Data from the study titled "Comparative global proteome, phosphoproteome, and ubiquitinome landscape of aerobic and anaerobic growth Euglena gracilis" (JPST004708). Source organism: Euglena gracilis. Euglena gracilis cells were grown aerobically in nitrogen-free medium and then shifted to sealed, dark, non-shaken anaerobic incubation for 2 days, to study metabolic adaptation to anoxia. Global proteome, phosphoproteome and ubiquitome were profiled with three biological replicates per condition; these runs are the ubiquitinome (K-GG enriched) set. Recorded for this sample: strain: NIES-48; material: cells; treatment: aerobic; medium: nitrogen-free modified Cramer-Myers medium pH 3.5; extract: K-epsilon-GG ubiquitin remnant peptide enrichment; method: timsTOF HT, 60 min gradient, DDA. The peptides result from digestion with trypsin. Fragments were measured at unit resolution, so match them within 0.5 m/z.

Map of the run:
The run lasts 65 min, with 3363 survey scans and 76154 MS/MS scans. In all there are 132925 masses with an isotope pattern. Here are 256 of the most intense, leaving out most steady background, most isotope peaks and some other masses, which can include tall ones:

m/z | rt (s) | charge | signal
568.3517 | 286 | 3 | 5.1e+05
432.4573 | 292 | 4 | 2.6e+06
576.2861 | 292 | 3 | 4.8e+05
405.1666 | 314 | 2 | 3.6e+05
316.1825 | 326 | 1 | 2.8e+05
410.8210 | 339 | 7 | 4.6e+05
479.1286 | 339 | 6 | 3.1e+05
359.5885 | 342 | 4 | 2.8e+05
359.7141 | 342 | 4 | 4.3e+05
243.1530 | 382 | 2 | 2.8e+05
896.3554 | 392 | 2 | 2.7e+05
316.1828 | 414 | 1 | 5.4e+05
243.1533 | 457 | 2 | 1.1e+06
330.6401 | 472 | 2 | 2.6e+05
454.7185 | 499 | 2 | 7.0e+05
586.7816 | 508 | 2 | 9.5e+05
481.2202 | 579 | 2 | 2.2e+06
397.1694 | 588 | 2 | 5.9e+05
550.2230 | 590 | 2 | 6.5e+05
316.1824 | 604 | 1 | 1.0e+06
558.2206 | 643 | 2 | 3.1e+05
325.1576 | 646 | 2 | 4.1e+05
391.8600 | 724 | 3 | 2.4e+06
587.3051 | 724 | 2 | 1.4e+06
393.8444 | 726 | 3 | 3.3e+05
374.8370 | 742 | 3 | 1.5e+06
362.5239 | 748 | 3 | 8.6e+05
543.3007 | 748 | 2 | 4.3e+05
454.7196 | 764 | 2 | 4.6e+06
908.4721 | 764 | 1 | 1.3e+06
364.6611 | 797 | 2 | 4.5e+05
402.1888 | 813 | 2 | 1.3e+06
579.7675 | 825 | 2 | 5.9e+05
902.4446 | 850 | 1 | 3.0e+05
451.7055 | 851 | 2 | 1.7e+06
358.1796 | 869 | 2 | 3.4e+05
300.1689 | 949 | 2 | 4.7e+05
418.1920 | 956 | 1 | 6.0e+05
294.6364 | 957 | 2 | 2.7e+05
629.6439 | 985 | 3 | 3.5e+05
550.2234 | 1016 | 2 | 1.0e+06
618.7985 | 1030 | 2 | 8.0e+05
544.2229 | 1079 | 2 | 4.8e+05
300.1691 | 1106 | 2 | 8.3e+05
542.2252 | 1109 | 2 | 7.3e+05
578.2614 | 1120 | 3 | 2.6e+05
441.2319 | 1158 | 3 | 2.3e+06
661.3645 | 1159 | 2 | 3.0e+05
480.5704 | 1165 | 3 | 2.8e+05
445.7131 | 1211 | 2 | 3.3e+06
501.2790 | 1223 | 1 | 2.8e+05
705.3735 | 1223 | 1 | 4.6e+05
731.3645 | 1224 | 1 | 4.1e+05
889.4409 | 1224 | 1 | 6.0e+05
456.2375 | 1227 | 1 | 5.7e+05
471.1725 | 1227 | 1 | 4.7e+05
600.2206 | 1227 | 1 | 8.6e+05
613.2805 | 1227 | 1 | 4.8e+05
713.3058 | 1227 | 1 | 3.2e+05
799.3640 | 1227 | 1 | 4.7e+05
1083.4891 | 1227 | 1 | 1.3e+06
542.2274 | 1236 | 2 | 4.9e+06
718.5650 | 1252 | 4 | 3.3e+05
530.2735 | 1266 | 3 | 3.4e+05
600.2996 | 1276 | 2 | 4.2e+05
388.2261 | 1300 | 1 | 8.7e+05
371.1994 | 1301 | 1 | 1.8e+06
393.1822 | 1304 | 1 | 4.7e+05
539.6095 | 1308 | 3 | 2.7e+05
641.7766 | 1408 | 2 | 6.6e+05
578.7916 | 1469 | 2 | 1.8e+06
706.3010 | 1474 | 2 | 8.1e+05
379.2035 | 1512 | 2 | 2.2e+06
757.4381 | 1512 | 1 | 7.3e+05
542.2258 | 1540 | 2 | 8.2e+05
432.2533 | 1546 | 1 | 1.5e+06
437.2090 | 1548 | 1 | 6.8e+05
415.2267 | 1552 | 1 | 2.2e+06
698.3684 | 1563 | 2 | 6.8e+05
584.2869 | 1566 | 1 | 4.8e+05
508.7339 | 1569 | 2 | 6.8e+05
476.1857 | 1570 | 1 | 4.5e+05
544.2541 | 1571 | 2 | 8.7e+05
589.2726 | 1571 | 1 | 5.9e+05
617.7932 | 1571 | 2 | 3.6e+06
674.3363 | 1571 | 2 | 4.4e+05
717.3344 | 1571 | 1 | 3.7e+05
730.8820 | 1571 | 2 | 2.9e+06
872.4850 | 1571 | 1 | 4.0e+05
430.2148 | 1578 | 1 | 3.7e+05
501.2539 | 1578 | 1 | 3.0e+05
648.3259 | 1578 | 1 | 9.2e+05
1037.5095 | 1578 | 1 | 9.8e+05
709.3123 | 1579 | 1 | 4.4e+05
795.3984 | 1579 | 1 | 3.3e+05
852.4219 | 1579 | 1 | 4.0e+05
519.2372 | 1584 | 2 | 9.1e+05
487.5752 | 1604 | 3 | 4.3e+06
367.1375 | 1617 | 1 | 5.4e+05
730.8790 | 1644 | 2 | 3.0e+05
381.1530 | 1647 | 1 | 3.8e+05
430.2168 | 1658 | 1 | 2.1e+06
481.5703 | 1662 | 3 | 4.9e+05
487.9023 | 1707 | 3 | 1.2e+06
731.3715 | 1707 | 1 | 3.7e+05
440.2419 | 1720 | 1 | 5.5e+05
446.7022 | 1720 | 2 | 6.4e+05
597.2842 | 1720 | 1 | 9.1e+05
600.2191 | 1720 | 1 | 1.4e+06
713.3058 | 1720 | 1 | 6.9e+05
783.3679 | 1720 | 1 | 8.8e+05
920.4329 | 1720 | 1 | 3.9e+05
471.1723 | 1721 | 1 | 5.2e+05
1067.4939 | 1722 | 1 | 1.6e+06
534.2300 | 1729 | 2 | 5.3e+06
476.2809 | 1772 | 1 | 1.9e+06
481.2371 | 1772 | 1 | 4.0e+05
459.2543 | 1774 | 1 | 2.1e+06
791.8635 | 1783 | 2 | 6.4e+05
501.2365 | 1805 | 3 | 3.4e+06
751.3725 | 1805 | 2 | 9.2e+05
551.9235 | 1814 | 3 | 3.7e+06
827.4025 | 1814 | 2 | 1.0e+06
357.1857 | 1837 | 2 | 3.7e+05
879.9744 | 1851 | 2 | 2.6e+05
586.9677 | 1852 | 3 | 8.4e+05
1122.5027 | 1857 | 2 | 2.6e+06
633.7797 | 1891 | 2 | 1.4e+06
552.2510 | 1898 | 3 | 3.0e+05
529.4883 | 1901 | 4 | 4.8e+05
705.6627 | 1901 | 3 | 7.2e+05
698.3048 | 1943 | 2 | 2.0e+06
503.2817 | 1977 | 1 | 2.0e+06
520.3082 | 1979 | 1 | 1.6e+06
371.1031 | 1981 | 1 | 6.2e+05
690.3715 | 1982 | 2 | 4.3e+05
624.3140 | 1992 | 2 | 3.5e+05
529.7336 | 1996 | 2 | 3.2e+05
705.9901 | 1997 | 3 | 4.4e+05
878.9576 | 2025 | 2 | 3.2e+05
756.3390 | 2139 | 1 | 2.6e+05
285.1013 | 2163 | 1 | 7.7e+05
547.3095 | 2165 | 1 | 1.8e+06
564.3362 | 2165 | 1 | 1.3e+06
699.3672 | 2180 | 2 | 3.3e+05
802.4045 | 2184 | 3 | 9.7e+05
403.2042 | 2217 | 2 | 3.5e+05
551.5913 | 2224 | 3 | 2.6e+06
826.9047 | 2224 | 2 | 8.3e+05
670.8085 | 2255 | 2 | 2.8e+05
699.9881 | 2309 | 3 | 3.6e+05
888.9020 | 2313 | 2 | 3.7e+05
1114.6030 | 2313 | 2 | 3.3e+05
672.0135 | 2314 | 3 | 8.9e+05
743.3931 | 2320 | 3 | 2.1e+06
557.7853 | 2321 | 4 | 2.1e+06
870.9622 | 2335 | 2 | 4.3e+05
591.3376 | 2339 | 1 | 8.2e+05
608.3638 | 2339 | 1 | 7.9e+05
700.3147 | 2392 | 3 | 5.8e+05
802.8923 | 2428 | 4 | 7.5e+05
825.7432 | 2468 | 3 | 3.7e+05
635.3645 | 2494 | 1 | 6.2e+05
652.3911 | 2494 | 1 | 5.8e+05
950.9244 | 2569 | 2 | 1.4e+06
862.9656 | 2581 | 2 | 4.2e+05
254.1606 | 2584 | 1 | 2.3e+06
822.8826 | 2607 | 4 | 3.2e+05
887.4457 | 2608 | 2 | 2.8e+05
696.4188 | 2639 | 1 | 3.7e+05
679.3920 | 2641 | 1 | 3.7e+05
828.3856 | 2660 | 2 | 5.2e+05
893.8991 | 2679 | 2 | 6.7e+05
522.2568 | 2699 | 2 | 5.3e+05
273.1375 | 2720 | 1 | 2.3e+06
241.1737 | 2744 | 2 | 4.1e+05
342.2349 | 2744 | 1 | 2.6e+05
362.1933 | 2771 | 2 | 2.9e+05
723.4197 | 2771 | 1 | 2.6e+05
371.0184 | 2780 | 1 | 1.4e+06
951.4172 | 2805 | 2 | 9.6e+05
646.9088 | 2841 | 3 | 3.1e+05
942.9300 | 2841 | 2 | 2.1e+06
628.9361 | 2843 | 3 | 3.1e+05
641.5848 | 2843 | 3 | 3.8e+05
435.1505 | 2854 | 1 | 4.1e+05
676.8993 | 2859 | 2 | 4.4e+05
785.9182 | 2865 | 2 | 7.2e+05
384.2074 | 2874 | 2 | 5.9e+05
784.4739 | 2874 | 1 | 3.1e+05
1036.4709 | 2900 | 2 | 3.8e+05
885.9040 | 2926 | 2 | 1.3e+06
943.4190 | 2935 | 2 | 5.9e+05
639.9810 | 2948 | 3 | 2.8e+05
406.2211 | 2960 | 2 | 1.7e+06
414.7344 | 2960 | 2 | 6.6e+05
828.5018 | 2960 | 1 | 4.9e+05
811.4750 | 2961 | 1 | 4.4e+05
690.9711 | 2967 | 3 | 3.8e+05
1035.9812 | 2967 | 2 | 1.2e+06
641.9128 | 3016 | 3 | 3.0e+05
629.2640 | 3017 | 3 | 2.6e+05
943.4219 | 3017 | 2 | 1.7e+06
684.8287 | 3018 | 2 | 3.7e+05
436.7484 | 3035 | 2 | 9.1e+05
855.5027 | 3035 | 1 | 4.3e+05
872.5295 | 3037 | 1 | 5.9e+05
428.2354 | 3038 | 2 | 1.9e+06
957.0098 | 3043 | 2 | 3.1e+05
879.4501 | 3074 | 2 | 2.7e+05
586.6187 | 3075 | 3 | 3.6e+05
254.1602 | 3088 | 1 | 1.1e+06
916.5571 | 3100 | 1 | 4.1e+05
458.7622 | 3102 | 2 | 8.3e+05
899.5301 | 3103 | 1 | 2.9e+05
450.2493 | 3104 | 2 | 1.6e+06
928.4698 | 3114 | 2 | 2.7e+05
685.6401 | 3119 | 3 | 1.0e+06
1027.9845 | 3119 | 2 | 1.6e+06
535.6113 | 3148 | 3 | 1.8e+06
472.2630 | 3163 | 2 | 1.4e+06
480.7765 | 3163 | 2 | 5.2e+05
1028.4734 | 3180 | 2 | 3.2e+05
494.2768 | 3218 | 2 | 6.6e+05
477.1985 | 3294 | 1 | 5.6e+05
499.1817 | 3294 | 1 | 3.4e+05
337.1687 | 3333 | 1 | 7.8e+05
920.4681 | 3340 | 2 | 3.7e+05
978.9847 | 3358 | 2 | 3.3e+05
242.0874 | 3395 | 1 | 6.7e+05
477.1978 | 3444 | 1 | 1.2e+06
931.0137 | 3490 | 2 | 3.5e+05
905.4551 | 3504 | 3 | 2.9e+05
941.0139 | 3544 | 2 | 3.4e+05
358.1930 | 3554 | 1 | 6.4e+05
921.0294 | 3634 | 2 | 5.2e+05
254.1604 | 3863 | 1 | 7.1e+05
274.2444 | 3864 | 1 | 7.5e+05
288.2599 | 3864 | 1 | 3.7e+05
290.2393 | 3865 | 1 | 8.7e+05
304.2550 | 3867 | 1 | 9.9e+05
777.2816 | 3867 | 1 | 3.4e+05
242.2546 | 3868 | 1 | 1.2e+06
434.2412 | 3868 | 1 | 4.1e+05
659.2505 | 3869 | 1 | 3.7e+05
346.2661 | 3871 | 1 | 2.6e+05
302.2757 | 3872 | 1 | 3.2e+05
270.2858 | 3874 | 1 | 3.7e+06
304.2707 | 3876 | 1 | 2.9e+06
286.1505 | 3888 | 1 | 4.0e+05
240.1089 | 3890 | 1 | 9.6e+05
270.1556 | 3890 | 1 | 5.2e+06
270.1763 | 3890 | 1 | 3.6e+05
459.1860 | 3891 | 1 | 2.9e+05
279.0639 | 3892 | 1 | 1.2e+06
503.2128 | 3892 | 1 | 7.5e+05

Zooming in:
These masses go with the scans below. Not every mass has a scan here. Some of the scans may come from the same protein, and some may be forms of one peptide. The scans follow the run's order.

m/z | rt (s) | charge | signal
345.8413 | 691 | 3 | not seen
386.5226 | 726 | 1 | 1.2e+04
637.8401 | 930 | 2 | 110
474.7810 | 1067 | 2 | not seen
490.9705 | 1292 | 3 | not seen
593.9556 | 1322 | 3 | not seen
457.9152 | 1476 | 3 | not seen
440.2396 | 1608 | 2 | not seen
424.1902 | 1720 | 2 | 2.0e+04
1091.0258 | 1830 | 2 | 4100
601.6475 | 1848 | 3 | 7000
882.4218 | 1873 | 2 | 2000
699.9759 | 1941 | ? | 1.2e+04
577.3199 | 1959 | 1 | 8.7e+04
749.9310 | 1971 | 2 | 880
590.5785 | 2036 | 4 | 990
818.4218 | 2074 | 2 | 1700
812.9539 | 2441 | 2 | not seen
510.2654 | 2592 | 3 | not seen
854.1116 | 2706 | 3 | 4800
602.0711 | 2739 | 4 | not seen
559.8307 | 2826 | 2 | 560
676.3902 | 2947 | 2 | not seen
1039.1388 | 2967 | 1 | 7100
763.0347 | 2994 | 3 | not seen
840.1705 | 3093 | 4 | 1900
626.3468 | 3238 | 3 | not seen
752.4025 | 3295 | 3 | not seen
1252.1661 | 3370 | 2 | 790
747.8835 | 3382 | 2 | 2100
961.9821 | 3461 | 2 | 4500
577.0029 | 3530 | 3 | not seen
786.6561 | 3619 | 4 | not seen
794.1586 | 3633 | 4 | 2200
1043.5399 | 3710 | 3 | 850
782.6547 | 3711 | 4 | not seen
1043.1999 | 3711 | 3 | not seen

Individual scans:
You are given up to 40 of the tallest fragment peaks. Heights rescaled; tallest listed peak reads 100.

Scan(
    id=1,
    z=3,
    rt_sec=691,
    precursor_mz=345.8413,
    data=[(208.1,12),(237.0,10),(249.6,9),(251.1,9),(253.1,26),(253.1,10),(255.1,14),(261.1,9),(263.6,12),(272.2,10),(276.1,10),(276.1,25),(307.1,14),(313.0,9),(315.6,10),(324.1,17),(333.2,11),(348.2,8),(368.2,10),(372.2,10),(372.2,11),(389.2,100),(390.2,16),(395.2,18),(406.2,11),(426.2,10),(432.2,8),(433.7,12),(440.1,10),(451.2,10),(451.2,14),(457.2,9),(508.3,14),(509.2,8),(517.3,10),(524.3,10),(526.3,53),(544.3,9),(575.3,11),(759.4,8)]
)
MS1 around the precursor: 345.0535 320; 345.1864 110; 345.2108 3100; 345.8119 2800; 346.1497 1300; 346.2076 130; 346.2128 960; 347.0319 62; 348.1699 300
Likeliest peptide: DHAWHLTR
Conf.: 0.99
Protein: Pyruvate dehydrogenase E1 component subunit alpha (pdh, Q6KCM1, Euglena gracilis)
Peak annotations: 389.2 is y3; 526.3 is y4; 253.1 is b2; 276.1 is y2; 324.1 is b3 or b5(2+); 390.2 is y3 M+1; 263.6 is y4(2+)

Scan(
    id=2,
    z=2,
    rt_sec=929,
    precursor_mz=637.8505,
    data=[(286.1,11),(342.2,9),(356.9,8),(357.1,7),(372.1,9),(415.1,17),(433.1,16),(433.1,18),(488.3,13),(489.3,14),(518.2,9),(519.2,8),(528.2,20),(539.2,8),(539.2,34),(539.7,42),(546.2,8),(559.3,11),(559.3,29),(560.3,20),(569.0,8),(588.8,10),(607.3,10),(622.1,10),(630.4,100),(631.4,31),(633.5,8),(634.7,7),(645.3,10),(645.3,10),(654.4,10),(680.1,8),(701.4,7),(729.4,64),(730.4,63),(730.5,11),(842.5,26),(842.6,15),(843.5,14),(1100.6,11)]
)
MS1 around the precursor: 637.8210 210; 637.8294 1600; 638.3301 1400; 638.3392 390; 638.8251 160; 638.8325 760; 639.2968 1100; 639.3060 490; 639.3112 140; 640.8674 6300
Likeliest peptide: SSEEIVAAVK[+114.0429]K
Conf.: 0.95
Protein: alcohol dehydrogenase (Adh, B8QU18, Euglena gracilis)
Peak annotations: 630.4 is y5; 729.4 is y6; 631.4 is y5 M+1; 559.3 is y4; 842.5 is y7; 528.2 is b5-H2O; 433.1 is b4; 415.1 is b4-H2O; 488.3 is y3; 286.1 is b3-H2O; 1100.6 is y9; 645.3 is b6; 518.2 is a5; 372.1 is y2-NH3; 546.2 is b5

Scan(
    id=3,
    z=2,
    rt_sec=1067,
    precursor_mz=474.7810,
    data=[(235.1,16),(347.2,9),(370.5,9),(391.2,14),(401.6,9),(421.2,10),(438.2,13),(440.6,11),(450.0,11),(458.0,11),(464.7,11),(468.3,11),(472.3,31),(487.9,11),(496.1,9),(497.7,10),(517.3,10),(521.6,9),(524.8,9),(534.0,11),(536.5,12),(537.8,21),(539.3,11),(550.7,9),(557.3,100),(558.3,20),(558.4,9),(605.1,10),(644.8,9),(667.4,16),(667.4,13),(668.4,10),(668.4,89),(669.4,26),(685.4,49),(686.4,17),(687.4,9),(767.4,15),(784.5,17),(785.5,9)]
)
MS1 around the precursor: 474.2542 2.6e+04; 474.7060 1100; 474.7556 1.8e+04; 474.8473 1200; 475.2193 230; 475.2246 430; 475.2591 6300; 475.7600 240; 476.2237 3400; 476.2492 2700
Likeliest peptide: no peptide assigned

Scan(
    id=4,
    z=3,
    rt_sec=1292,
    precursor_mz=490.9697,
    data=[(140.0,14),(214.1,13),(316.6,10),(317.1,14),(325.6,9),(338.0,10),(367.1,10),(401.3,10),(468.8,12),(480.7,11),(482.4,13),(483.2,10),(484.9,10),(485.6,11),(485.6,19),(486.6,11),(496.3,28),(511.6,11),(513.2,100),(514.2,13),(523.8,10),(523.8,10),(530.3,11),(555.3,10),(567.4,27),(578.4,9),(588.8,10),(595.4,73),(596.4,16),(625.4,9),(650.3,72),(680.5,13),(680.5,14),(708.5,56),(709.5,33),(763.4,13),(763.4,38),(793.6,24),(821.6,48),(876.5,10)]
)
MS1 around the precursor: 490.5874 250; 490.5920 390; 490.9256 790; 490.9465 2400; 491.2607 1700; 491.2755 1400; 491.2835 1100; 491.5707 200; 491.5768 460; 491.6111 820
Likeliest peptide: RIILVLIHSHNR
Conf.: 0.99
Protein: Small ribosomal subunit protein uS14c (rps14, P11538, Euglena gracilis)
Peak annotations: 513.2 is y4; 595.4 is b5; 650.3 is y5; 708.5 is b6; 821.6 is b7; 763.4 is y6; 709.5 is b6 M+1; 496.3 is b4; 567.4 is a5; 596.4 is b5 M+1; 514.2 is y4 M+1; 484.9 is precursor-H2O(3+); 876.5 is y7; 523.8 is b9(2+); 401.3 is y10(3+); 325.6 is y5(2+); 578.4 is b5-NH3

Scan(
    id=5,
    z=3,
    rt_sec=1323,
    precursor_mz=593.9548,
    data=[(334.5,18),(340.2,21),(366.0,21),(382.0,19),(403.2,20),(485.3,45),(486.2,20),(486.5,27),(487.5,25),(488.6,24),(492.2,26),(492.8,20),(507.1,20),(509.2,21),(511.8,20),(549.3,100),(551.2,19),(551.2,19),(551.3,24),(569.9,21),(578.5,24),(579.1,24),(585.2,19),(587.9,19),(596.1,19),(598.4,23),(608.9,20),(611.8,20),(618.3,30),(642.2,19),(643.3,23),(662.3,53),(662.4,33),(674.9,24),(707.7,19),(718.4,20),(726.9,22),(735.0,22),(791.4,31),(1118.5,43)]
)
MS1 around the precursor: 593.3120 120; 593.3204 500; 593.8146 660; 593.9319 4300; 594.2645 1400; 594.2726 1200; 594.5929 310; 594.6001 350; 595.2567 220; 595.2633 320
Likeliest peptide: DGDGSITTK[+114.0429]EIGAVM[+15.9949]R
Conf.: 0.90
Protein: Calmodulin 2 (B5THA2, Euglena gracilis)
Peak annotations: 549.3 is y5; 662.3 is y6; 1118.5 is b10; 791.4 is y7; 618.3 is y10(2+); 492.2 is y4; 674.9 is y11(2+); 718.4 is y12(2+); 403.2 is y3-H2O; 587.9 is precursor-H2O(3+); 551.2 is b10-NH3(2+) or b10-H2O(2+)

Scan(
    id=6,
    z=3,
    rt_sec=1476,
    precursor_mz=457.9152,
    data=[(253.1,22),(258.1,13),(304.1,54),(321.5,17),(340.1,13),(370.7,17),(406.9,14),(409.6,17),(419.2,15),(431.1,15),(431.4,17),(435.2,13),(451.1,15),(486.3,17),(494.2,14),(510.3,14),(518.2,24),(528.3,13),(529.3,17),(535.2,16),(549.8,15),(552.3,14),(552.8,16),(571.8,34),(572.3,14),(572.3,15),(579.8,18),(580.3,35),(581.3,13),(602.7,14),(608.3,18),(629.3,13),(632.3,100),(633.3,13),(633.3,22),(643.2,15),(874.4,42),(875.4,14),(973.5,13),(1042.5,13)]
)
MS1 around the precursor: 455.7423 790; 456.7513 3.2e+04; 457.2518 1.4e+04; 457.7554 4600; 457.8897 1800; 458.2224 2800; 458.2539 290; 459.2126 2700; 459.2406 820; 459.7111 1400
Likeliest peptide: VLWVK[+114.0429]NVDER
Conf.: 0.95
Protein: Polypyrimidine tract-binding protein 1/2 (PTBP-A, A0AA51UAN1, Euglena gracilis)
Peak annotations: 632.3 is y5; 304.1 is y2; 874.4 is y6; 580.3 is y8(2+); 571.8 is y8-H2O(2+) or y8-NH3(2+); 518.2 is y4; 370.7 is b5(2+); 535.2 is b8(2+); 419.2 is y3; 875.4 is y6 M+1; 973.5 is y7; 633.3 is y5 M+1

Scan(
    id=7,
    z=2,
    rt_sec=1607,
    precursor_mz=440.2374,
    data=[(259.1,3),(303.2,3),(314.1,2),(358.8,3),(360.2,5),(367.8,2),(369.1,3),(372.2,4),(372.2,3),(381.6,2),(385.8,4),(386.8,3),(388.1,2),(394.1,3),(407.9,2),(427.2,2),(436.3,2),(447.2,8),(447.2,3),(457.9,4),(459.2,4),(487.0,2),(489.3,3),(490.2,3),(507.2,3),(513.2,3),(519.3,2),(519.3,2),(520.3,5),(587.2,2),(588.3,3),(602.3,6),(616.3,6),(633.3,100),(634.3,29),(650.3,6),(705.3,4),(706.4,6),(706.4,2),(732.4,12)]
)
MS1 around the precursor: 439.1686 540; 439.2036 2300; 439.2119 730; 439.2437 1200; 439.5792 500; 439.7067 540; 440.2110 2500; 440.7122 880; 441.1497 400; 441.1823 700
Likeliest peptide: FVWSGGVK
Conf.: 0.99
Protein: 60S large subunit ribosomal protein eL31 (A0A7L5NT37, Euglena gracilis)
Peak annotations: 633.3 is y6; 634.3 is b6; 732.4 is y7; 447.2 is y5; 360.2 is y4; 520.3 is b4; 303.2 is y3

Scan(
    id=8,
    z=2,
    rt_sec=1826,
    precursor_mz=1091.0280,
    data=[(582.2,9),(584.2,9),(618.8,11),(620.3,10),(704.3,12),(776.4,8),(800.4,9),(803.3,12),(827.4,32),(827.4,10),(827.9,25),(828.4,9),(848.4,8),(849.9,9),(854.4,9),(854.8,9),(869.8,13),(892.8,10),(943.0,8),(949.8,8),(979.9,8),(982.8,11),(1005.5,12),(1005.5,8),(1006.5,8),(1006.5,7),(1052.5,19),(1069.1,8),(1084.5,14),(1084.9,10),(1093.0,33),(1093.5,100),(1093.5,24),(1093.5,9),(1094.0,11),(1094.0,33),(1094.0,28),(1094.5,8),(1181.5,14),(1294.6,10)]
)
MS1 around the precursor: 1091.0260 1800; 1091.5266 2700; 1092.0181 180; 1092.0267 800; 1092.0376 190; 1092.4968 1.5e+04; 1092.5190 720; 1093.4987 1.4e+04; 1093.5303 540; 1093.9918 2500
Likeliest peptide: no peptide assigned

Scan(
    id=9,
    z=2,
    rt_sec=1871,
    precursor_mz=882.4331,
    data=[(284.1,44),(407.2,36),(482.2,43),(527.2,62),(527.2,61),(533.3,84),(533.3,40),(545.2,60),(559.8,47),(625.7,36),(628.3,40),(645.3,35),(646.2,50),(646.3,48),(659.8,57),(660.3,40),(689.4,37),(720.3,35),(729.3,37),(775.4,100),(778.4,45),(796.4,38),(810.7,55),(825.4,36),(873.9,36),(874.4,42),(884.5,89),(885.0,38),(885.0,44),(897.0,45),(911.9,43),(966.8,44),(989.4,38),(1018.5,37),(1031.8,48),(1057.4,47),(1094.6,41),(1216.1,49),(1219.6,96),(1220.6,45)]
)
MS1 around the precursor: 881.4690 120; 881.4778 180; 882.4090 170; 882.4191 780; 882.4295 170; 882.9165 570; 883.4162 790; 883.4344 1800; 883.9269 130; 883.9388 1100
Compared with scan 5, this peptide measures about 15.99 Da lighter. Shifted by that mass: scan 5's y5 to 533.3, y6 to 646.3, y7 to 775.4.
Likeliest peptide: DGDGSITTK[+114.0429]EIGAVMR
Conf.: 0.99
Protein: Calmodulin 2 (B5THA2, Euglena gracilis)
Peak annotations: 775.4 is y7; 1219.6 is y10; 533.3 is y5; 527.2 is b6-H2O; 545.2 is b6; 646.2 is b7; 646.3 is y6; 559.8 is y9(2+) or b10(2+); 1220.6 is y10 M+1; 628.3 is b7-H2O or y6-H2O; 796.4 is y14(2+); 989.4 is b9; 729.3 is b8-H2O

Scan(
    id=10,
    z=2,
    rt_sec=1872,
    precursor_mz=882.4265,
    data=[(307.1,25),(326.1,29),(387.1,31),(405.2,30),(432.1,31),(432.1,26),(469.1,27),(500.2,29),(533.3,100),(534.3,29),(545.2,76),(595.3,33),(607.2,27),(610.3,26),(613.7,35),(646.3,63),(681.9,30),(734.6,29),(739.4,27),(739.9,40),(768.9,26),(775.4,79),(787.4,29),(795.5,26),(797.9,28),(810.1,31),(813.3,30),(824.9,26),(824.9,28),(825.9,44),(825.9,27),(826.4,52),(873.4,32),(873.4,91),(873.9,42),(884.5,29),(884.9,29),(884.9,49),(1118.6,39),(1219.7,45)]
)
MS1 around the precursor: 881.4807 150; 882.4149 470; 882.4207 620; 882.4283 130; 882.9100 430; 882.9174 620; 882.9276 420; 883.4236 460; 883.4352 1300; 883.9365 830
Same precursor as scan 9 and at about the same time. The peaks in common include scan 9's b6, y5, y6, y7 and y10.
Likeliest peptide: DGDGSITTK[+114.0429]EIGAVMR
Conf.: 0.99
Protein: Calmodulin 2 (B5THA2, Euglena gracilis)
Peak annotations: 533.3 is y5; 873.4 is precursor-H2O(2+); 775.4 is y7; 545.2 is b6; 646.3 is y6; 1219.7 is y10; 1118.6 is y9; 432.1 is b5; 387.1 is y3-H2O; 405.2 is y3; 534.3 is y5 M+1; 824.9 is y15(2+); 739.4 is y13(2+); 795.5 is b15(2+); 610.3 is y10(2+)

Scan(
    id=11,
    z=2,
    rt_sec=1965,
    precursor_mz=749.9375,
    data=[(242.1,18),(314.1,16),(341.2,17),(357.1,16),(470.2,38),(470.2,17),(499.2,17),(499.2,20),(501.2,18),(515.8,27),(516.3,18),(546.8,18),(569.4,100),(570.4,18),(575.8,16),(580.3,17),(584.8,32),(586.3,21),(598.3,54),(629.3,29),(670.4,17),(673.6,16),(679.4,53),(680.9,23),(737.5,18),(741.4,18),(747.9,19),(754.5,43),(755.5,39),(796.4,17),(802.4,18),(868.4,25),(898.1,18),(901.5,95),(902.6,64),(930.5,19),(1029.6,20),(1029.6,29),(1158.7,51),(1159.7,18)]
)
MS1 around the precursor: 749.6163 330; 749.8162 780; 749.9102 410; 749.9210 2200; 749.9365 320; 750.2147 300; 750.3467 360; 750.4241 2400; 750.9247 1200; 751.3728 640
Likeliest peptide: AAVVEQFGKPLAIR
Conf.: 0.99
Protein: alcohol dehydrogenase (Adh, B8QU18, Euglena gracilis)
Peak annotations: 569.4 is y5; 901.5 is y8; 902.6 is y8 M+1; 598.3 is b6; 679.4 is y12(2+) or y6-H2O; 1158.7 is y10; 754.5 is y7; 470.2 is b5; 1029.6 is y9; 629.3 is y11(2+); 515.8 is y9(2+); 930.5 is b9; 242.1 is b3; 802.4 is b8; 1159.7 is y10 M+1; 737.5 is y7-NH3; 580.3 is b6-H2O; 341.2 is b4

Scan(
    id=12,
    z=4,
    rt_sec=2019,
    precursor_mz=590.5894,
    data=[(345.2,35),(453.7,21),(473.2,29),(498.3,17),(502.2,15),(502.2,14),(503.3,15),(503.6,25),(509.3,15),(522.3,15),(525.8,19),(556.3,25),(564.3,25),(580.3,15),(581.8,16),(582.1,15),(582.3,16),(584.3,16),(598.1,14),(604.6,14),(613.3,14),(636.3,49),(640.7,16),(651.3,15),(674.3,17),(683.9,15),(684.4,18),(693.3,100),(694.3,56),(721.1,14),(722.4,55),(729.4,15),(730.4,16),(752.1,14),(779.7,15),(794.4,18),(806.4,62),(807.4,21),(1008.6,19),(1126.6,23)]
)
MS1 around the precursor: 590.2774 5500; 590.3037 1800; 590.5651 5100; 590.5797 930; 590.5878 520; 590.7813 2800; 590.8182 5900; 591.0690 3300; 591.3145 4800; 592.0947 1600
Likeliest peptide: AEKNKPTLIMVKTVIGYGAPTK
Conf.: 0.90
Protein: transketolase (A6YAZ5, Euglena gracilis)
Peak annotations: 693.3 is y7; 806.4 is y8; 694.3 is y7 M+1; 636.3 is y6; 345.2 is y3; 473.2 is y5; 1126.6 is b10; 807.4 is y8 M+1; 1008.6 is b19(2+); 498.3 is b9(2+); 730.4 is y14-H2O(2+); 651.3 is b6-NH3; 613.3 is b11(2+)

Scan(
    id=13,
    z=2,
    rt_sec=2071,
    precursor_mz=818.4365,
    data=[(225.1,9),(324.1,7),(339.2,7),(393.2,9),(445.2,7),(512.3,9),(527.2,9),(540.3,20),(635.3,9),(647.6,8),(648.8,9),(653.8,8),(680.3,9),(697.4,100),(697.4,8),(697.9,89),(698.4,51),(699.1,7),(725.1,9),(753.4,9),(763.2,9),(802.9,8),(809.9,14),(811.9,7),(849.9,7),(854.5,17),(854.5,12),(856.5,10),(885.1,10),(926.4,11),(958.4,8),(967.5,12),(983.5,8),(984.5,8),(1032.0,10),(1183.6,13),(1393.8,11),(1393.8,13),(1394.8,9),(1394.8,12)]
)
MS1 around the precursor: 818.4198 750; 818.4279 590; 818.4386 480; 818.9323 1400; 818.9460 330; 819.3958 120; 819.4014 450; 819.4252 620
Likeliest peptide: NQPLSLETTINLHR
Conf.: 0.99
Protein: 60S large subunit ribosomal protein eL31 (A0A7L5NT37, Euglena gracilis)
Peak annotations: 697.4 is y12(2+); 540.3 is b5; 854.5 is y7; 1183.6 is y10; 1393.8 is y12; 967.5 is b9-NH3; 635.3 is b6-H2O or y5-NH3; 753.4 is y6; 512.3 is a5; 225.1 is b2-H2O; 648.8 is y11(2+); 1394.8 is y12 M+1; 984.5 is b9; 983.5 is y8

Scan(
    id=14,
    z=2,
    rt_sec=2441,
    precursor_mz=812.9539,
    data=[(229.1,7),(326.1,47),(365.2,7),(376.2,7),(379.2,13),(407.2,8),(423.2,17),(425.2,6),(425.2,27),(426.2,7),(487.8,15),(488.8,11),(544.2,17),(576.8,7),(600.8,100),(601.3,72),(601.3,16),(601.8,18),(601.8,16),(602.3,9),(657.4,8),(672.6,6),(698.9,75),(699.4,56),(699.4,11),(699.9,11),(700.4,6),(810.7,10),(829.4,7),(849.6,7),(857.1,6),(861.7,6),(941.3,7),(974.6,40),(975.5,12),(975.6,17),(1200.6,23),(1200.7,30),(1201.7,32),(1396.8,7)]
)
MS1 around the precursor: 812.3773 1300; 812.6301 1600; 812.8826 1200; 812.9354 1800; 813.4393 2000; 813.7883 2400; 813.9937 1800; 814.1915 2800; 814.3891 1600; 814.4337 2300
Likeliest peptide: EVPVPEPGYGQVLIK
Conf.: 0.85
Protein: alcohol dehydrogenase (Adh, B8QU18, Euglena gracilis)
Peak annotations: 600.8 is y11(2+); 698.9 is y13(2+); 326.1 is b3; 974.6 is y9; 1200.7 is y11; 425.2 is b4; 487.8 is y9(2+); 975.5 is y9 M+1; 407.2 is b4-H2O; 657.4 is y6; 1396.8 is y13; 426.2 is b4 M+1; 229.1 is b2

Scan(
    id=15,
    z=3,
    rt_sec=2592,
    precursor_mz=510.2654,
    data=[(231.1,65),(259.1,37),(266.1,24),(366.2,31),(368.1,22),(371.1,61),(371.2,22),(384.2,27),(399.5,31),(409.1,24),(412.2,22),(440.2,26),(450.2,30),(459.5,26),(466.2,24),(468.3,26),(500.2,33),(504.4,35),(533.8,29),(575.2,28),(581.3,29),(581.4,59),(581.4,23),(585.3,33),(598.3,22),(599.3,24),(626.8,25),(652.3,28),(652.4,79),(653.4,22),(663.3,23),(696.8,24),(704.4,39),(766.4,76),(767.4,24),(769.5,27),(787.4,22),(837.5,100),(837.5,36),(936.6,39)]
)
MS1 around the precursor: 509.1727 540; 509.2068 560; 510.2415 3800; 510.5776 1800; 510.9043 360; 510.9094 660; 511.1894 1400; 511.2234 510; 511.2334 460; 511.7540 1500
Likeliest peptide: EFGMGAVANALALHK
Conf.: 0.99
Protein: transketolase (A6YAZ5, Euglena gracilis)
Peak annotations: 837.5 is y8; 652.4 is y6; 766.4 is y7; 581.4 is y5; 936.6 is y9; 259.1 is b2-H2O; 399.5 is y12(3+); 450.2 is y4-H2O; 575.2 is b6-H2O; 384.2 is y7(2+); 468.3 is y4; 626.8 is y13(2+); 767.4 is y7 M+1; 266.1 is y2-H2O; 598.3 is y12(2+); 653.4 is y6 M+1

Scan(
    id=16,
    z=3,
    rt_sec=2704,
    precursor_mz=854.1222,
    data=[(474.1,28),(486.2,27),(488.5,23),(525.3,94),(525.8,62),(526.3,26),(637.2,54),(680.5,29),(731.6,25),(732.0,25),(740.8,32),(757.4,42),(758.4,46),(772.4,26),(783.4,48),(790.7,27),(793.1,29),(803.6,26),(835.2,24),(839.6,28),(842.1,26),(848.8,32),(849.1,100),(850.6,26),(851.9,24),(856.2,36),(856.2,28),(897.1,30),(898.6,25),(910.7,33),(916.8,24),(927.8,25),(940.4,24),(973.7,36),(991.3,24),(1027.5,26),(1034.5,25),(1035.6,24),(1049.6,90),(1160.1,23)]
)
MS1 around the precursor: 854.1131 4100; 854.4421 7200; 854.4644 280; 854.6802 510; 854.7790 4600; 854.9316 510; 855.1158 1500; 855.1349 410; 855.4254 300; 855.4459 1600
Likeliest peptide: DGDWYVKPNLPIIPGHEGAGVVVK
Conf.: 0.60
Protein: alcohol dehydrogenase (Adh, B8QU18, Euglena gracilis), if the peptide is right
Peak annotations: 849.1 is y17(2+); 525.3 is y11(2+); 1049.6 is y11; 637.2 is b5; 758.4 is y8; 474.1 is b4

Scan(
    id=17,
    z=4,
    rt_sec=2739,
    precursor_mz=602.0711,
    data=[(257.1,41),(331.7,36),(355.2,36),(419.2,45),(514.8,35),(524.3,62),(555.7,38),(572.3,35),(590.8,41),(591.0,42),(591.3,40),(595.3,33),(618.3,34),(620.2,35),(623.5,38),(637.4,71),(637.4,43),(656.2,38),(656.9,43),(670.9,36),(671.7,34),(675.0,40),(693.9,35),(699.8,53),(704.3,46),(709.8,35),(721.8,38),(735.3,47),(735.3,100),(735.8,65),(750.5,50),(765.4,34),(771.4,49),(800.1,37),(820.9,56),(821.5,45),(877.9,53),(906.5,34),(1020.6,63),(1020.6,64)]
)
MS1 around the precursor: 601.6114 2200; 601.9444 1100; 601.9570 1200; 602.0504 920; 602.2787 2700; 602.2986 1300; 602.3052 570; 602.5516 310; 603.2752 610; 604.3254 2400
Likeliest peptide: NFRFGVREFGMGAVANALALHK
Conf.: 0.90
Protein: transketolase (A6YAZ5, Euglena gracilis)
Peak annotations: 735.3 is b13(2+); 820.9 is b15(2+); 699.8 is b12(2+); 877.9 is b16(2+); 765.4 is y15(2+)

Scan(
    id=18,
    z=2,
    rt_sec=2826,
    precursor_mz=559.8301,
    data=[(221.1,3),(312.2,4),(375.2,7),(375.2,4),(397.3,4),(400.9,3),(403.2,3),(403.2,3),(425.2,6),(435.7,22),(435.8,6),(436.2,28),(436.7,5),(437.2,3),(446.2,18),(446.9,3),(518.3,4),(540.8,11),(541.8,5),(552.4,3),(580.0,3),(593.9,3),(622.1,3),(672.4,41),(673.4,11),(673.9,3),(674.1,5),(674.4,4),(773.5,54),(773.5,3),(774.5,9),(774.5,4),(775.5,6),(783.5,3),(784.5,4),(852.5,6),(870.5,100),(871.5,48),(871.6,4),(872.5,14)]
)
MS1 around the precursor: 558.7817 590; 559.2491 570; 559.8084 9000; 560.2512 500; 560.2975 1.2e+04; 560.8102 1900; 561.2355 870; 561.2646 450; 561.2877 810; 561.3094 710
Likeliest peptide: TFPTLLALSR
Conf.: 0.99
Protein: transketolase (A6YAZ5, Euglena gracilis)
Peak annotations: 870.5 is y8; 773.5 is y7; 871.5 is y8 M+1; 672.4 is y6; 436.2 is y8(2+); 446.2 is y4; 673.4 is b6; 375.2 is y3; 852.5 is y8-H2O; 221.1 is a2

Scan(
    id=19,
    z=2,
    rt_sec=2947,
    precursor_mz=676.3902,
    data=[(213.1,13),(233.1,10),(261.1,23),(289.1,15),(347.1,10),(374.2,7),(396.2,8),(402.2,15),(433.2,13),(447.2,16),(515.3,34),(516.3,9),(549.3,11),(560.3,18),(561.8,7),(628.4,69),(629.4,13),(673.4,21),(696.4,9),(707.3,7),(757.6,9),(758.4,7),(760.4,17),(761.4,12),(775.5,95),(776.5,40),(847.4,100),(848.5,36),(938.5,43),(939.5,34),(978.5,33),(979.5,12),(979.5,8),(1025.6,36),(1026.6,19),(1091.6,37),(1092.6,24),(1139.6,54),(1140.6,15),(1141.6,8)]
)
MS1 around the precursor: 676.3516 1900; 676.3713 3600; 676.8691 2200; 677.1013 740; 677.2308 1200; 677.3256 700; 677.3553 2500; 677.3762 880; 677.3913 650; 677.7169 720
Likeliest peptide: VLNSYFILLNR
Conf.: 0.99
Protein: DNA-directed RNA polymerase subunit beta' (rpoC1, P23580, Euglena gracilis)
Peak annotations: 775.5 is y6; 628.4 is y5; 1139.6 is y9; 938.5 is y7; 776.5 is y6 M+1; 1025.6 is y8; 515.3 is y4; 1026.6 is y8 M+1; 560.3 is b5-NH3; 402.2 is y3; 289.1 is y2; 1140.6 is y9 M+1; 213.1 is b2; 629.4 is y5 M+1; 549.3 is a5; 516.3 is y4 M+1; 696.4 is a6; 396.2 is b4-H2O; 707.3 is b6-NH3

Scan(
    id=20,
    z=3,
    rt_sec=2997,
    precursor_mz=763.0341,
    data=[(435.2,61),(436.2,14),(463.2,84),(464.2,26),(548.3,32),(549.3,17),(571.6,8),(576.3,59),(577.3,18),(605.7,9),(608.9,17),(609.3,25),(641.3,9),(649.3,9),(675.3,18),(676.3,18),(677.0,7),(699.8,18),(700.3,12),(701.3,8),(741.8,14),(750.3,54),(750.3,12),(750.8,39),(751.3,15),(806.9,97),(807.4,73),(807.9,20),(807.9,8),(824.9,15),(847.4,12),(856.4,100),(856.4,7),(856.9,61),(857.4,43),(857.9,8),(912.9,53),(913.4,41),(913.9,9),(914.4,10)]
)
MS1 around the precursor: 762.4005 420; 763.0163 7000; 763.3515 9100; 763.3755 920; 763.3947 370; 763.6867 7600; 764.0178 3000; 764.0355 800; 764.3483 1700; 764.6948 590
Likeliest peptide: [-17.0265]-QFGFIVLTTSHGIM[+15.9949]DHEEAR
Conf.: 0.90
Protein: 40S small subunit ribosomal protein uS8 (A0A7L5NWM3, Euglena gracilis)
Peak annotations: 856.4 is y15(2+); 806.9 is y14(2+); 463.2 is b4; 576.3 is b5; 750.3 is y13(2+); 912.9 is y16(2+); 464.2 is b4 M+1; 609.3 is y16(3+); 675.3 is b6; 577.3 is b5 M+1; 699.8 is y12(2+); 649.3 is y11(2+); 641.3 is y5; 605.7 is y10(2+); 571.6 is y15(3+); 677.0 is y18(3+)

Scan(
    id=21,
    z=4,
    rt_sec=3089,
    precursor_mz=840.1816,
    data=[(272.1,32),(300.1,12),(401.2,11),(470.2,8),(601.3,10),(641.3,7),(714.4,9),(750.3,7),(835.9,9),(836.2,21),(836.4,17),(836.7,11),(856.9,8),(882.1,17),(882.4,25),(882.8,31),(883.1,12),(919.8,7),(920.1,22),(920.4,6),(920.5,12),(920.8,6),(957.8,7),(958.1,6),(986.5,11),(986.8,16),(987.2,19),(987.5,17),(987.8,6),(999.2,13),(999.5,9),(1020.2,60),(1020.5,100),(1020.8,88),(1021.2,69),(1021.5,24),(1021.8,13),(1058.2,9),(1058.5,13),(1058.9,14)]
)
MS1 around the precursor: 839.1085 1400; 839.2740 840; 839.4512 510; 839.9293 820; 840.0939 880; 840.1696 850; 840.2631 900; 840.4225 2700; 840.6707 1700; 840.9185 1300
Relative to scan 20, the neutral mass is about 1070.62 Da heavier. Shared peaks include that scan's y5, y13(2+) and y15(2+).
Likeliest peptide: WITSLLPSRQFGFIVLTTSHGIM[+15.9949]DHEEAR
Conf.: 0.90
Protein: 40S small subunit ribosomal protein uS8 (A0A7L5NWM3, Euglena gracilis)
Peak annotations: 1020.5 is y27(3+); 272.1 is a2; 882.4 is y23(3+); 920.1 is y24(3+); 300.1 is b2; 986.5 is y17(2+); 401.2 is b3; 601.3 is b5; 999.5 is y8-NH3; 835.9 is precursor-H2O(4+); 714.4 is b6; 1058.2 is y28(3+); 856.9 is y15(2+); 470.2 is b4-H2O; 641.3 is y5; 750.3 is y13(2+); 957.8 is y25(3+)

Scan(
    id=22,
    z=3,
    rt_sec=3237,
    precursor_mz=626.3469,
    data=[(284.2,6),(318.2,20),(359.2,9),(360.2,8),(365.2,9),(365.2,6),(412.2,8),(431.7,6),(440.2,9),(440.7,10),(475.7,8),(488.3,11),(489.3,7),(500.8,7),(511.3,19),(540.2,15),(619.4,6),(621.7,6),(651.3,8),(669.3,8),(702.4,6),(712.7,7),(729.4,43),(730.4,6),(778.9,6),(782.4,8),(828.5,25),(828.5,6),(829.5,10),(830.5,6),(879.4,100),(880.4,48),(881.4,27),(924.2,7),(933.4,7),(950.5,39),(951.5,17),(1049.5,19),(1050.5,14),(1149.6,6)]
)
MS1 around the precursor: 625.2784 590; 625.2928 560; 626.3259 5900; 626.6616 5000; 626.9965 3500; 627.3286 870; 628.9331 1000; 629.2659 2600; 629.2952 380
Likeliest peptide: none found

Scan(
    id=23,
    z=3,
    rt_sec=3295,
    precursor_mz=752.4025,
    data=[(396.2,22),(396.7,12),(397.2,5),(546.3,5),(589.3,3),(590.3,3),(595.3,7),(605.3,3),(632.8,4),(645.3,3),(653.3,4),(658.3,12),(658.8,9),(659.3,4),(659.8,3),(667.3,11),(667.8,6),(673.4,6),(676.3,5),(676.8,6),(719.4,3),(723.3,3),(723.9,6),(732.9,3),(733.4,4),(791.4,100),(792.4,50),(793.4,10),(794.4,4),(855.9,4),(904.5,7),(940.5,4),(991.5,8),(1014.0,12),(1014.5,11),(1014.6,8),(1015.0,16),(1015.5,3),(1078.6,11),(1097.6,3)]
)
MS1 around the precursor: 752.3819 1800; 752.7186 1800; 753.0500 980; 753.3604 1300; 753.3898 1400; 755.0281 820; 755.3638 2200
Likeliest peptide: VEFGLK[+114.0429]LFESSIPVDSVFK
Conf.: 0.90
Protein: 60S large subunit ribosomal protein uL3 (A0A7L5NVJ1, Euglena gracilis)
Peak annotations: 791.4 is y7; 792.4 is y7 M+1; 396.2 is y7(2+); 1014.0 is y17(2+); 667.3 is b11-H2O(2+); 1078.6 is y10 or y18(2+); 991.5 is y9; 904.5 is y8; 595.3 is y5; 723.9 is b12-H2O(2+); 546.3 is b5; 632.8 is b10(2+); 940.5 is y16(2+); 732.9 is b12(2+); 589.3 is b9(2+)

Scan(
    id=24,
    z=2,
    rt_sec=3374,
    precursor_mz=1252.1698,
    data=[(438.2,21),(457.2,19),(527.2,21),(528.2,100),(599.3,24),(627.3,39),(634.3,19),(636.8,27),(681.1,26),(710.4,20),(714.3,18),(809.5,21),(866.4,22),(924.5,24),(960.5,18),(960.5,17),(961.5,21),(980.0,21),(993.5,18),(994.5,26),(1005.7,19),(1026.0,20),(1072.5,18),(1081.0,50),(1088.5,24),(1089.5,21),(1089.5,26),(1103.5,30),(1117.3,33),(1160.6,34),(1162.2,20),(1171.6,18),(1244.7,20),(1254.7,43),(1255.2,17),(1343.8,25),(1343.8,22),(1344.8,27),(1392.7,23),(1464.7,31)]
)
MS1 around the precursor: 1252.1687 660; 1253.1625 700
Likeliest peptide: EVVEAVSVM[+15.9949]EAPPMIVVGLVGYAK
Conf.: 0.90
Protein: 60S large subunit ribosomal protein uL3 (A0A7L5NVJ1, Euglena gracilis)
Peak annotations: 528.2 is b5; 627.3 is b6; 1160.6 is b11; 1089.5 is b10; 1343.8 is y13; 1088.5 is y21(2+); 599.3 is a6; 438.2 is y4; 457.2 is b4; 1072.5 is b10-NH3; 960.5 is b9; 714.3 is b7

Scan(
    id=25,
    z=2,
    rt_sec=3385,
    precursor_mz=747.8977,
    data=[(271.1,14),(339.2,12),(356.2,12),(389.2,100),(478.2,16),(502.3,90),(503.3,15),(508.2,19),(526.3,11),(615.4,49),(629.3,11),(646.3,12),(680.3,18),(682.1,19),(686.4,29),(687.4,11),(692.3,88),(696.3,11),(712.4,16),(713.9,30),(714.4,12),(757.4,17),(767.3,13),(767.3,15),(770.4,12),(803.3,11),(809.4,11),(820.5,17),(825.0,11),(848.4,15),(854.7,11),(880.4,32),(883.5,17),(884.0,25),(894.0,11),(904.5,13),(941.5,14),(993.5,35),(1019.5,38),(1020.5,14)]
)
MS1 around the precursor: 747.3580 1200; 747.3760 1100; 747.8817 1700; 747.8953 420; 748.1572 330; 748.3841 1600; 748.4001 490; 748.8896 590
Likeliest peptide: ISFQDFAAILK[+114.0429]GA
Conf.: 0.99
Protein: Calmodulin 2 (B5THA2, Euglena gracilis)
Peak annotations: 389.2 is y3; 502.3 is y4; 615.4 is y5; 1019.5 is y9; 993.5 is b9; 880.4 is b8; 686.4 is y6; 757.4 is y7; 503.3 is y4 M+1; 1020.5 is y9 M+1; 904.5 is y8; 809.4 is b7; 687.4 is y6 M+1

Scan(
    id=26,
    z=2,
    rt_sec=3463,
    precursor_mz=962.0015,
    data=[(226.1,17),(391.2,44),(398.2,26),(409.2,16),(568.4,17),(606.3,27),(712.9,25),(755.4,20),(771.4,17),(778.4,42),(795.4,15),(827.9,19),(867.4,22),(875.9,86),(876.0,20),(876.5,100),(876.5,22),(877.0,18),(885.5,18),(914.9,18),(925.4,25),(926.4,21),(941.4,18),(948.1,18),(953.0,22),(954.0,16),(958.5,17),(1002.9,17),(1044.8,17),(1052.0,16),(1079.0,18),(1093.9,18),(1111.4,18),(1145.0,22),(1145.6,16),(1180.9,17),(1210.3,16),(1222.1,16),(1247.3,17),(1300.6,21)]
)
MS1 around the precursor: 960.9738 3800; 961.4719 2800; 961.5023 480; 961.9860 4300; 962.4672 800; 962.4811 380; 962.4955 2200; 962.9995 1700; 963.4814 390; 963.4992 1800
Likeliest peptide: ATPQILFNLFGTAGDVMK
Conf.: 0.90
Protein: Polypyrimidine tract-binding protein 1/2 (PTBP-A, A0AA51UAN1, Euglena gracilis)
Peak annotations: 876.5 is y16(2+); 778.4 is y8; 606.3 is b6-H2O; 398.2 is b4; 925.4 is y9; 867.4 is b8-H2O; 953.0 is precursor-H2O(2+); 885.5 is b8; 771.4 is b7; 1145.6 is b10

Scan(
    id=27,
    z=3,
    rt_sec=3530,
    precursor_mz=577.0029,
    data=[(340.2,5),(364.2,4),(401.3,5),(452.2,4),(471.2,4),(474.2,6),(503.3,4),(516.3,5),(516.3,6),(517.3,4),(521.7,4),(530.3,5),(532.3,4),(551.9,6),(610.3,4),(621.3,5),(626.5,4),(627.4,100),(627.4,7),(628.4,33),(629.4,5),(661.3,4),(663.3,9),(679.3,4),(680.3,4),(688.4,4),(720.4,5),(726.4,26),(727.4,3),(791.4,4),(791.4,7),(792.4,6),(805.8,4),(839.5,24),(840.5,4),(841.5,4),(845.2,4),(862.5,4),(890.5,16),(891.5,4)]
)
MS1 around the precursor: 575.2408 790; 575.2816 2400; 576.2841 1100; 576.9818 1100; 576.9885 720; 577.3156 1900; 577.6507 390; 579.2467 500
Likeliest peptide: unidentified

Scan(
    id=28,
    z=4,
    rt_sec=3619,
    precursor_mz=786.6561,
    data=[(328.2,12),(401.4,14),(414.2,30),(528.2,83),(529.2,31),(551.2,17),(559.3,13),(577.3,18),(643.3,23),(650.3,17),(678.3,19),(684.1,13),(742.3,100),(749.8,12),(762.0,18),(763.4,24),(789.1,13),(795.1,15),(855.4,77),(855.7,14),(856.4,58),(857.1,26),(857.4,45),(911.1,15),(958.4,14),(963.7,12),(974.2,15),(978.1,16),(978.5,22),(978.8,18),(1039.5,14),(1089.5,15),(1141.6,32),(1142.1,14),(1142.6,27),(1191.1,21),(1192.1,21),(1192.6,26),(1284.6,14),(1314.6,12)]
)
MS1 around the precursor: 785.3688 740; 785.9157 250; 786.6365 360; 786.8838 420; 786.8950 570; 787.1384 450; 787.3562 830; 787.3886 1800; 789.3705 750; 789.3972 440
Likeliest peptide: VLNSYWVNADAIYKYFEVILVDPM[+15.9949]HK
Conf.: 0.90
Protein: Ribosomal protein L15 (A0A7L5NT13, Euglena gracilis)
Peak annotations: 742.3 is y6; 528.2 is y4; 855.4 is y7; 1141.6 is y19(2+); 529.2 is y4 M+1; 414.2 is b4; 1192.6 is b20-H2O(2+); 763.4 is b6; 643.3 is y5; 1191.1 is y20(2+); 577.3 is b5; 978.1 is y24(3+); 911.1 is y22(3+); 1039.5 is b17(2+); 958.4 is b8-H2O; 1284.6 is y21(2+); 559.3 is b5-H2O

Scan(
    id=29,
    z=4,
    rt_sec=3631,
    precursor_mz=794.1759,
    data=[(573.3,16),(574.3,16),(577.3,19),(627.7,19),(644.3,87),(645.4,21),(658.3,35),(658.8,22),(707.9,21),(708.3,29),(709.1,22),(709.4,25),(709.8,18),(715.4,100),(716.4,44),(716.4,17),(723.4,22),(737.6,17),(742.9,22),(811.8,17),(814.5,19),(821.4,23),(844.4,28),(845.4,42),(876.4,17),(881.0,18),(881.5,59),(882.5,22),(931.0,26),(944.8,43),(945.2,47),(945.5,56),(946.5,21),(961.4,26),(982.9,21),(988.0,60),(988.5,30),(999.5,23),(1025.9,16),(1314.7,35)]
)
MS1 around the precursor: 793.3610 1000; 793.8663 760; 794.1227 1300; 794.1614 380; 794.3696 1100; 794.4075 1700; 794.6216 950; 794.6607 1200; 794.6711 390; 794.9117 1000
Likeliest peptide: VEIPHFYLTVDVAVEKMKEMVAALNAGAK
Conf.: 0.99
Protein: dihydrolipoyllysine-residue acetyltransferase (Q6KCM0, Euglena gracilis)
Peak annotations: 715.4 is y8; 644.3 is y7; 988.0 is y19(2+); 881.5 is y17(2+); 945.5 is y10; 945.2 is y26(3+); 716.4 is y8 M+1; 845.4 is y16(2+); 658.3 is b17(3+) or b11(2+); 1314.7 is b11; 844.4 is b22(3+); 931.0 is y18(2+); 999.5 is b8; 742.9 is b13(2+); 723.4 is b6; 946.5 is y10 M+1; 645.4 is y7 M+1; 982.9 is y27(3+); 707.9 is b12(2+); 814.5 is y9; 573.3 is y6; 1025.9 is y28(3+)

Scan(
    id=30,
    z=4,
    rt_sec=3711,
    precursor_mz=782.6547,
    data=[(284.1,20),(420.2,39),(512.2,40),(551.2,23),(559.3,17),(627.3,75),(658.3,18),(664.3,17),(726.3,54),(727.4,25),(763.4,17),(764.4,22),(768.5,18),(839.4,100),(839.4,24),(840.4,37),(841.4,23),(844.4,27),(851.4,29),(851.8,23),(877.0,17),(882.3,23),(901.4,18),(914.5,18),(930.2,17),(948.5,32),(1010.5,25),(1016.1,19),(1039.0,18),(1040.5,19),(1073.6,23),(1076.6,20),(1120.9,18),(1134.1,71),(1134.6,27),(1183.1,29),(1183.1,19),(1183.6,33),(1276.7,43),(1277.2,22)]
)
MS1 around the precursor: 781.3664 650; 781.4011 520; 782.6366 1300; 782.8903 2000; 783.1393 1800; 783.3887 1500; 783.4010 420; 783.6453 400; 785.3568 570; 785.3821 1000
Relative to scan 28, this peptide measures about 16.01 Da lighter. The peaks in common include scan 28's b6 and b17(2+). Moved by the same mass, divided by the ion's charge: that scan's y4 to 512.2, y5 to 627.3, y6 to 726.3, y7 to 839.4, y20(2+) to 1183.1.
Likeliest peptide: VLNSYWVNADAIYKYFEVILVDPMHK
Conf.: 0.99
Protein: Ribosomal protein L15 (A0A7L5NT13, Euglena gracilis)
Peak annotations: 839.4 is y7; 627.3 is y5; 1134.1 is y19(2+); 726.3 is y6; 1276.7 is y21(2+); 512.2 is y4; 420.2 is y7(2+); 948.5 is y15(2+); 851.4 is y21(3+); 1183.1 is y20(2+); 1134.6 is a10; 844.4 is b7-H2O; 727.4 is y6 M+1; 1010.5 is y25(3+); 1076.6 is y18(2+); 284.1 is y2; 901.4 is b15(2+); 1039.0 is b17(2+); 559.3 is b5-H2O; 763.4 is b6; 664.3 is y11(2+)

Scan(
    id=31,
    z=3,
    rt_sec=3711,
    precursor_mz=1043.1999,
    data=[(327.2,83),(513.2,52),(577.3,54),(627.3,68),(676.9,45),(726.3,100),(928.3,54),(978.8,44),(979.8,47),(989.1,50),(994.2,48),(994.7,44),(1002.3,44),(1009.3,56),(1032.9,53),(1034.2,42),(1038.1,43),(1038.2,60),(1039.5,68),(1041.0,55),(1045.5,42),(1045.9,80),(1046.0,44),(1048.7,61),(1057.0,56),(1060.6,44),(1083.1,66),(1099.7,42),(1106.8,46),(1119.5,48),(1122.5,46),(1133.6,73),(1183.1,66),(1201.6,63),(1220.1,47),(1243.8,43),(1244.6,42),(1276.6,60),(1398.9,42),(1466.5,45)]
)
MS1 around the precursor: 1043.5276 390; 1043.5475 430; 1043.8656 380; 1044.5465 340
The same neutral mass as scan 30, at another charge and at about the same time. Recurring here: that scan's y5, y6, y19(2+), y20(2+) and y21(2+).
Likeliest peptide: VLNSYWVNADAIYKYFEVILVDPMHK
Conf.: 0.90
Protein: Ribosomal protein L15 (A0A7L5NT13, Euglena gracilis)
Peak annotations: 726.3 is y6; 327.2 is b3; 1133.6 is y19(2+); 627.3 is y5; 1183.1 is y20(2+); 1201.6 is b20(2+); 1276.6 is y21(2+); 1041.0 is y17(2+); 577.3 is b5; 994.7 is b25(3+)

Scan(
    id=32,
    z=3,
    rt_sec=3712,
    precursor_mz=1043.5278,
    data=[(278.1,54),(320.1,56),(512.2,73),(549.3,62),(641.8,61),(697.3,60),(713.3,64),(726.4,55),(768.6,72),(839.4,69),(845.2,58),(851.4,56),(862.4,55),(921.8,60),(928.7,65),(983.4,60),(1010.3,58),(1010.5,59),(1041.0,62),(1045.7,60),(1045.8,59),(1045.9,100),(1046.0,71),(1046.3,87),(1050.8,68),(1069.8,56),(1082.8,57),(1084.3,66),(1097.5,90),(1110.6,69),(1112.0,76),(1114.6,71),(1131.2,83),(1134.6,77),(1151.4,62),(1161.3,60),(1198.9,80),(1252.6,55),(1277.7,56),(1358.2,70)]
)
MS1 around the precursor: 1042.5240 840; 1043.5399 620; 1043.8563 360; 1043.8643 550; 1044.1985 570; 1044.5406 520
Likeliest peptide: VLNSYWVN[+0.9840]ADAIYKYFEVILVDPMHK
Conf.: 0.40
Next best: VLN[+0.9840]SYWVNADAIYKYFEVILVDPMHK, probability 0.10; VLNSYWVNADAIYKYFEVILVDPMHK with an M+1 precursor, probability 0.10
Protein: Ribosomal protein L15 (A0A7L5NT13, Euglena gracilis), if the peptide is right
Peak annotations (first sequence): 512.2 is y4; 839.4 is y7; 1041.0 is y17(2+); 983.4 is y16(2+); 726.4 is y6; 862.4 is b7

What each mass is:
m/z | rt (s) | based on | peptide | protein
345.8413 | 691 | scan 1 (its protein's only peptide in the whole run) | DHAWHLTR | pdh (rests on one peptide)
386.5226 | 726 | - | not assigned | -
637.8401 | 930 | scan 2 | SSEEIVAAVK[+114.0429]K | Adh
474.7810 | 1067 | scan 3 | not assigned | -
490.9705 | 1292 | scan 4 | RIILVLIHSHNR | rps14
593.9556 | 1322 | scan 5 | DGDGSITTK[+114.0429]EIGAVM[+15.9949]R | Calmodulin 2 (B5THA2)
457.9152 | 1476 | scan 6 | VLWVK[+114.0429]NVDER | PTBP-A
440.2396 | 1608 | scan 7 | FVWSGGVK | 60S large subunit ribosomal protein eL31 (A0A7L5NT37)
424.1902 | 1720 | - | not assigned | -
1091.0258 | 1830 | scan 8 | not assigned | -
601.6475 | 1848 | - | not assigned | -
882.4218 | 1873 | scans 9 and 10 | DGDGSITTK[+114.0429]EIGAVMR | Calmodulin 2 (B5THA2)
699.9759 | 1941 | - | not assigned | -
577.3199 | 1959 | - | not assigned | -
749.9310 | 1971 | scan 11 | AAVVEQFGKPLAIR | Adh
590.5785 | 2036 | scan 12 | AEKNKPTLIMVKTVIGYGAPTK | transketolase (A6YAZ5)
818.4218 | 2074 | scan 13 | NQPLSLETTINLHR | 60S large subunit ribosomal protein eL31 (A0A7L5NT37)
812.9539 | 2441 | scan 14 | EVPVPEPGYGQVLIK | Adh
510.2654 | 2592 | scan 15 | EFGMGAVANALALHK | transketolase (A6YAZ5)
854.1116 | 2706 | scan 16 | DGDWYVKPNLPIIPGHEGAGVVVK (uncertain) | Adh, if the peptide is right
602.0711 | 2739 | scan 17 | NFRFGVREFGMGAVANALALHK | transketolase (A6YAZ5)
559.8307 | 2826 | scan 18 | TFPTLLALSR | transketolase (A6YAZ5)
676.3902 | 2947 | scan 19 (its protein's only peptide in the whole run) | VLNSYFILLNR | rpoC1 (rests on one peptide)
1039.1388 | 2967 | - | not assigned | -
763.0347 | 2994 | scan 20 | [-17.0265]-QFGFIVLTTSHGIM[+15.9949]DHEEAR | 40S small subunit ribosomal protein uS8 (A0A7L5NWM3)
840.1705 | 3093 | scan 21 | WITSLLPSRQFGFIVLTTSHGIM[+15.9949]DHEEAR | 40S small subunit ribosomal protein uS8 (A0A7L5NWM3)
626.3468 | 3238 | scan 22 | not assigned | -
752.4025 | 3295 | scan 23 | VEFGLK[+114.0429]LFESSIPVDSVFK | 60S large subunit ribosomal protein uL3 (A0A7L5NVJ1)
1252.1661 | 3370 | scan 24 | EVVEAVSVM[+15.9949]EAPPMIVVGLVGYAK | 60S large subunit ribosomal protein uL3 (A0A7L5NVJ1)
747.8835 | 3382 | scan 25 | ISFQDFAAILK[+114.0429]GA | Calmodulin 2 (B5THA2)
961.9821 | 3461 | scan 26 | ATPQILFNLFGTAGDVMK | PTBP-A
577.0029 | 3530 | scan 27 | not assigned | -
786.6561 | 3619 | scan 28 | VLNSYWVNADAIYKYFEVILVDPM[+15.9949]HK | Ribosomal protein L15 (A0A7L5NT13)
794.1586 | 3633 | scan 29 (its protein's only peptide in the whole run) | VEIPHFYLTVDVAVEKMKEMVAALNAGAK | dihydrolipoyllysine-residue acetyltransferase (Q6KCM0) (rests on one peptide)
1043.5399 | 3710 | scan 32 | VLNSYWVN[+0.9840]ADAIYKYFEVILVDPMHK (only a guess) | Ribosomal protein L15 (A0A7L5NT13), if the peptide is right
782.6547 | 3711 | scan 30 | VLNSYWVNADAIYKYFEVILVDPMHK | Ribosomal protein L15 (A0A7L5NT13)
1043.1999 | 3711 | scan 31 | VLNSYWVNADAIYKYFEVILVDPMHK | Ribosomal protein L15 (A0A7L5NT13)

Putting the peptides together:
- Scans 2, 11 and 14: 3 peptides of alcohol dehydrogenase (Adh, B8QU18, Euglena gracilis). These scans cover residues 3-31 and 221-231 of its 346 residues. Scan 16 may belong here too.
- Scans 5, 9, 10 and 25: 2 peptides of Calmodulin 2 (B5THA2, Euglena gracilis). These scans cover residues 22-37 and 136-148 of its 148 residues.
- Scans 6 and 26: 2 peptides of Polypyrimidine tract-binding protein 1/2 (PTBP-A, A0AA51UAN1, Euglena gracilis). These scans cover residues 297-324 of its 561 residues.
- Scans 7 and 13: 2 peptides of 60S large subunit ribosomal protein eL31 (A0A7L5NT37, Euglena gracilis). These scans cover residues 45-58 and 98-105 of its 151 residues.
- Scans 12, 15, 17 and 18: 4 peptides of transketolase (A6YAZ5, Euglena gracilis). These scans cover residues 394-415, 564-585 and 685-694 of its 831 residues.
- Scans 20 and 21: 2 peptides of 40S small subunit ribosomal protein uS8 (A0A7L5NWM3, Euglena gracilis). These scans cover residues 89-117 of its 130 residues.
- Scans 23 and 24: 2 peptides of 60S large subunit ribosomal protein uL3 (A0A7L5NVJ1, Euglena gracilis). These scans cover residues 71-94 and 194-212 of its 410 residues.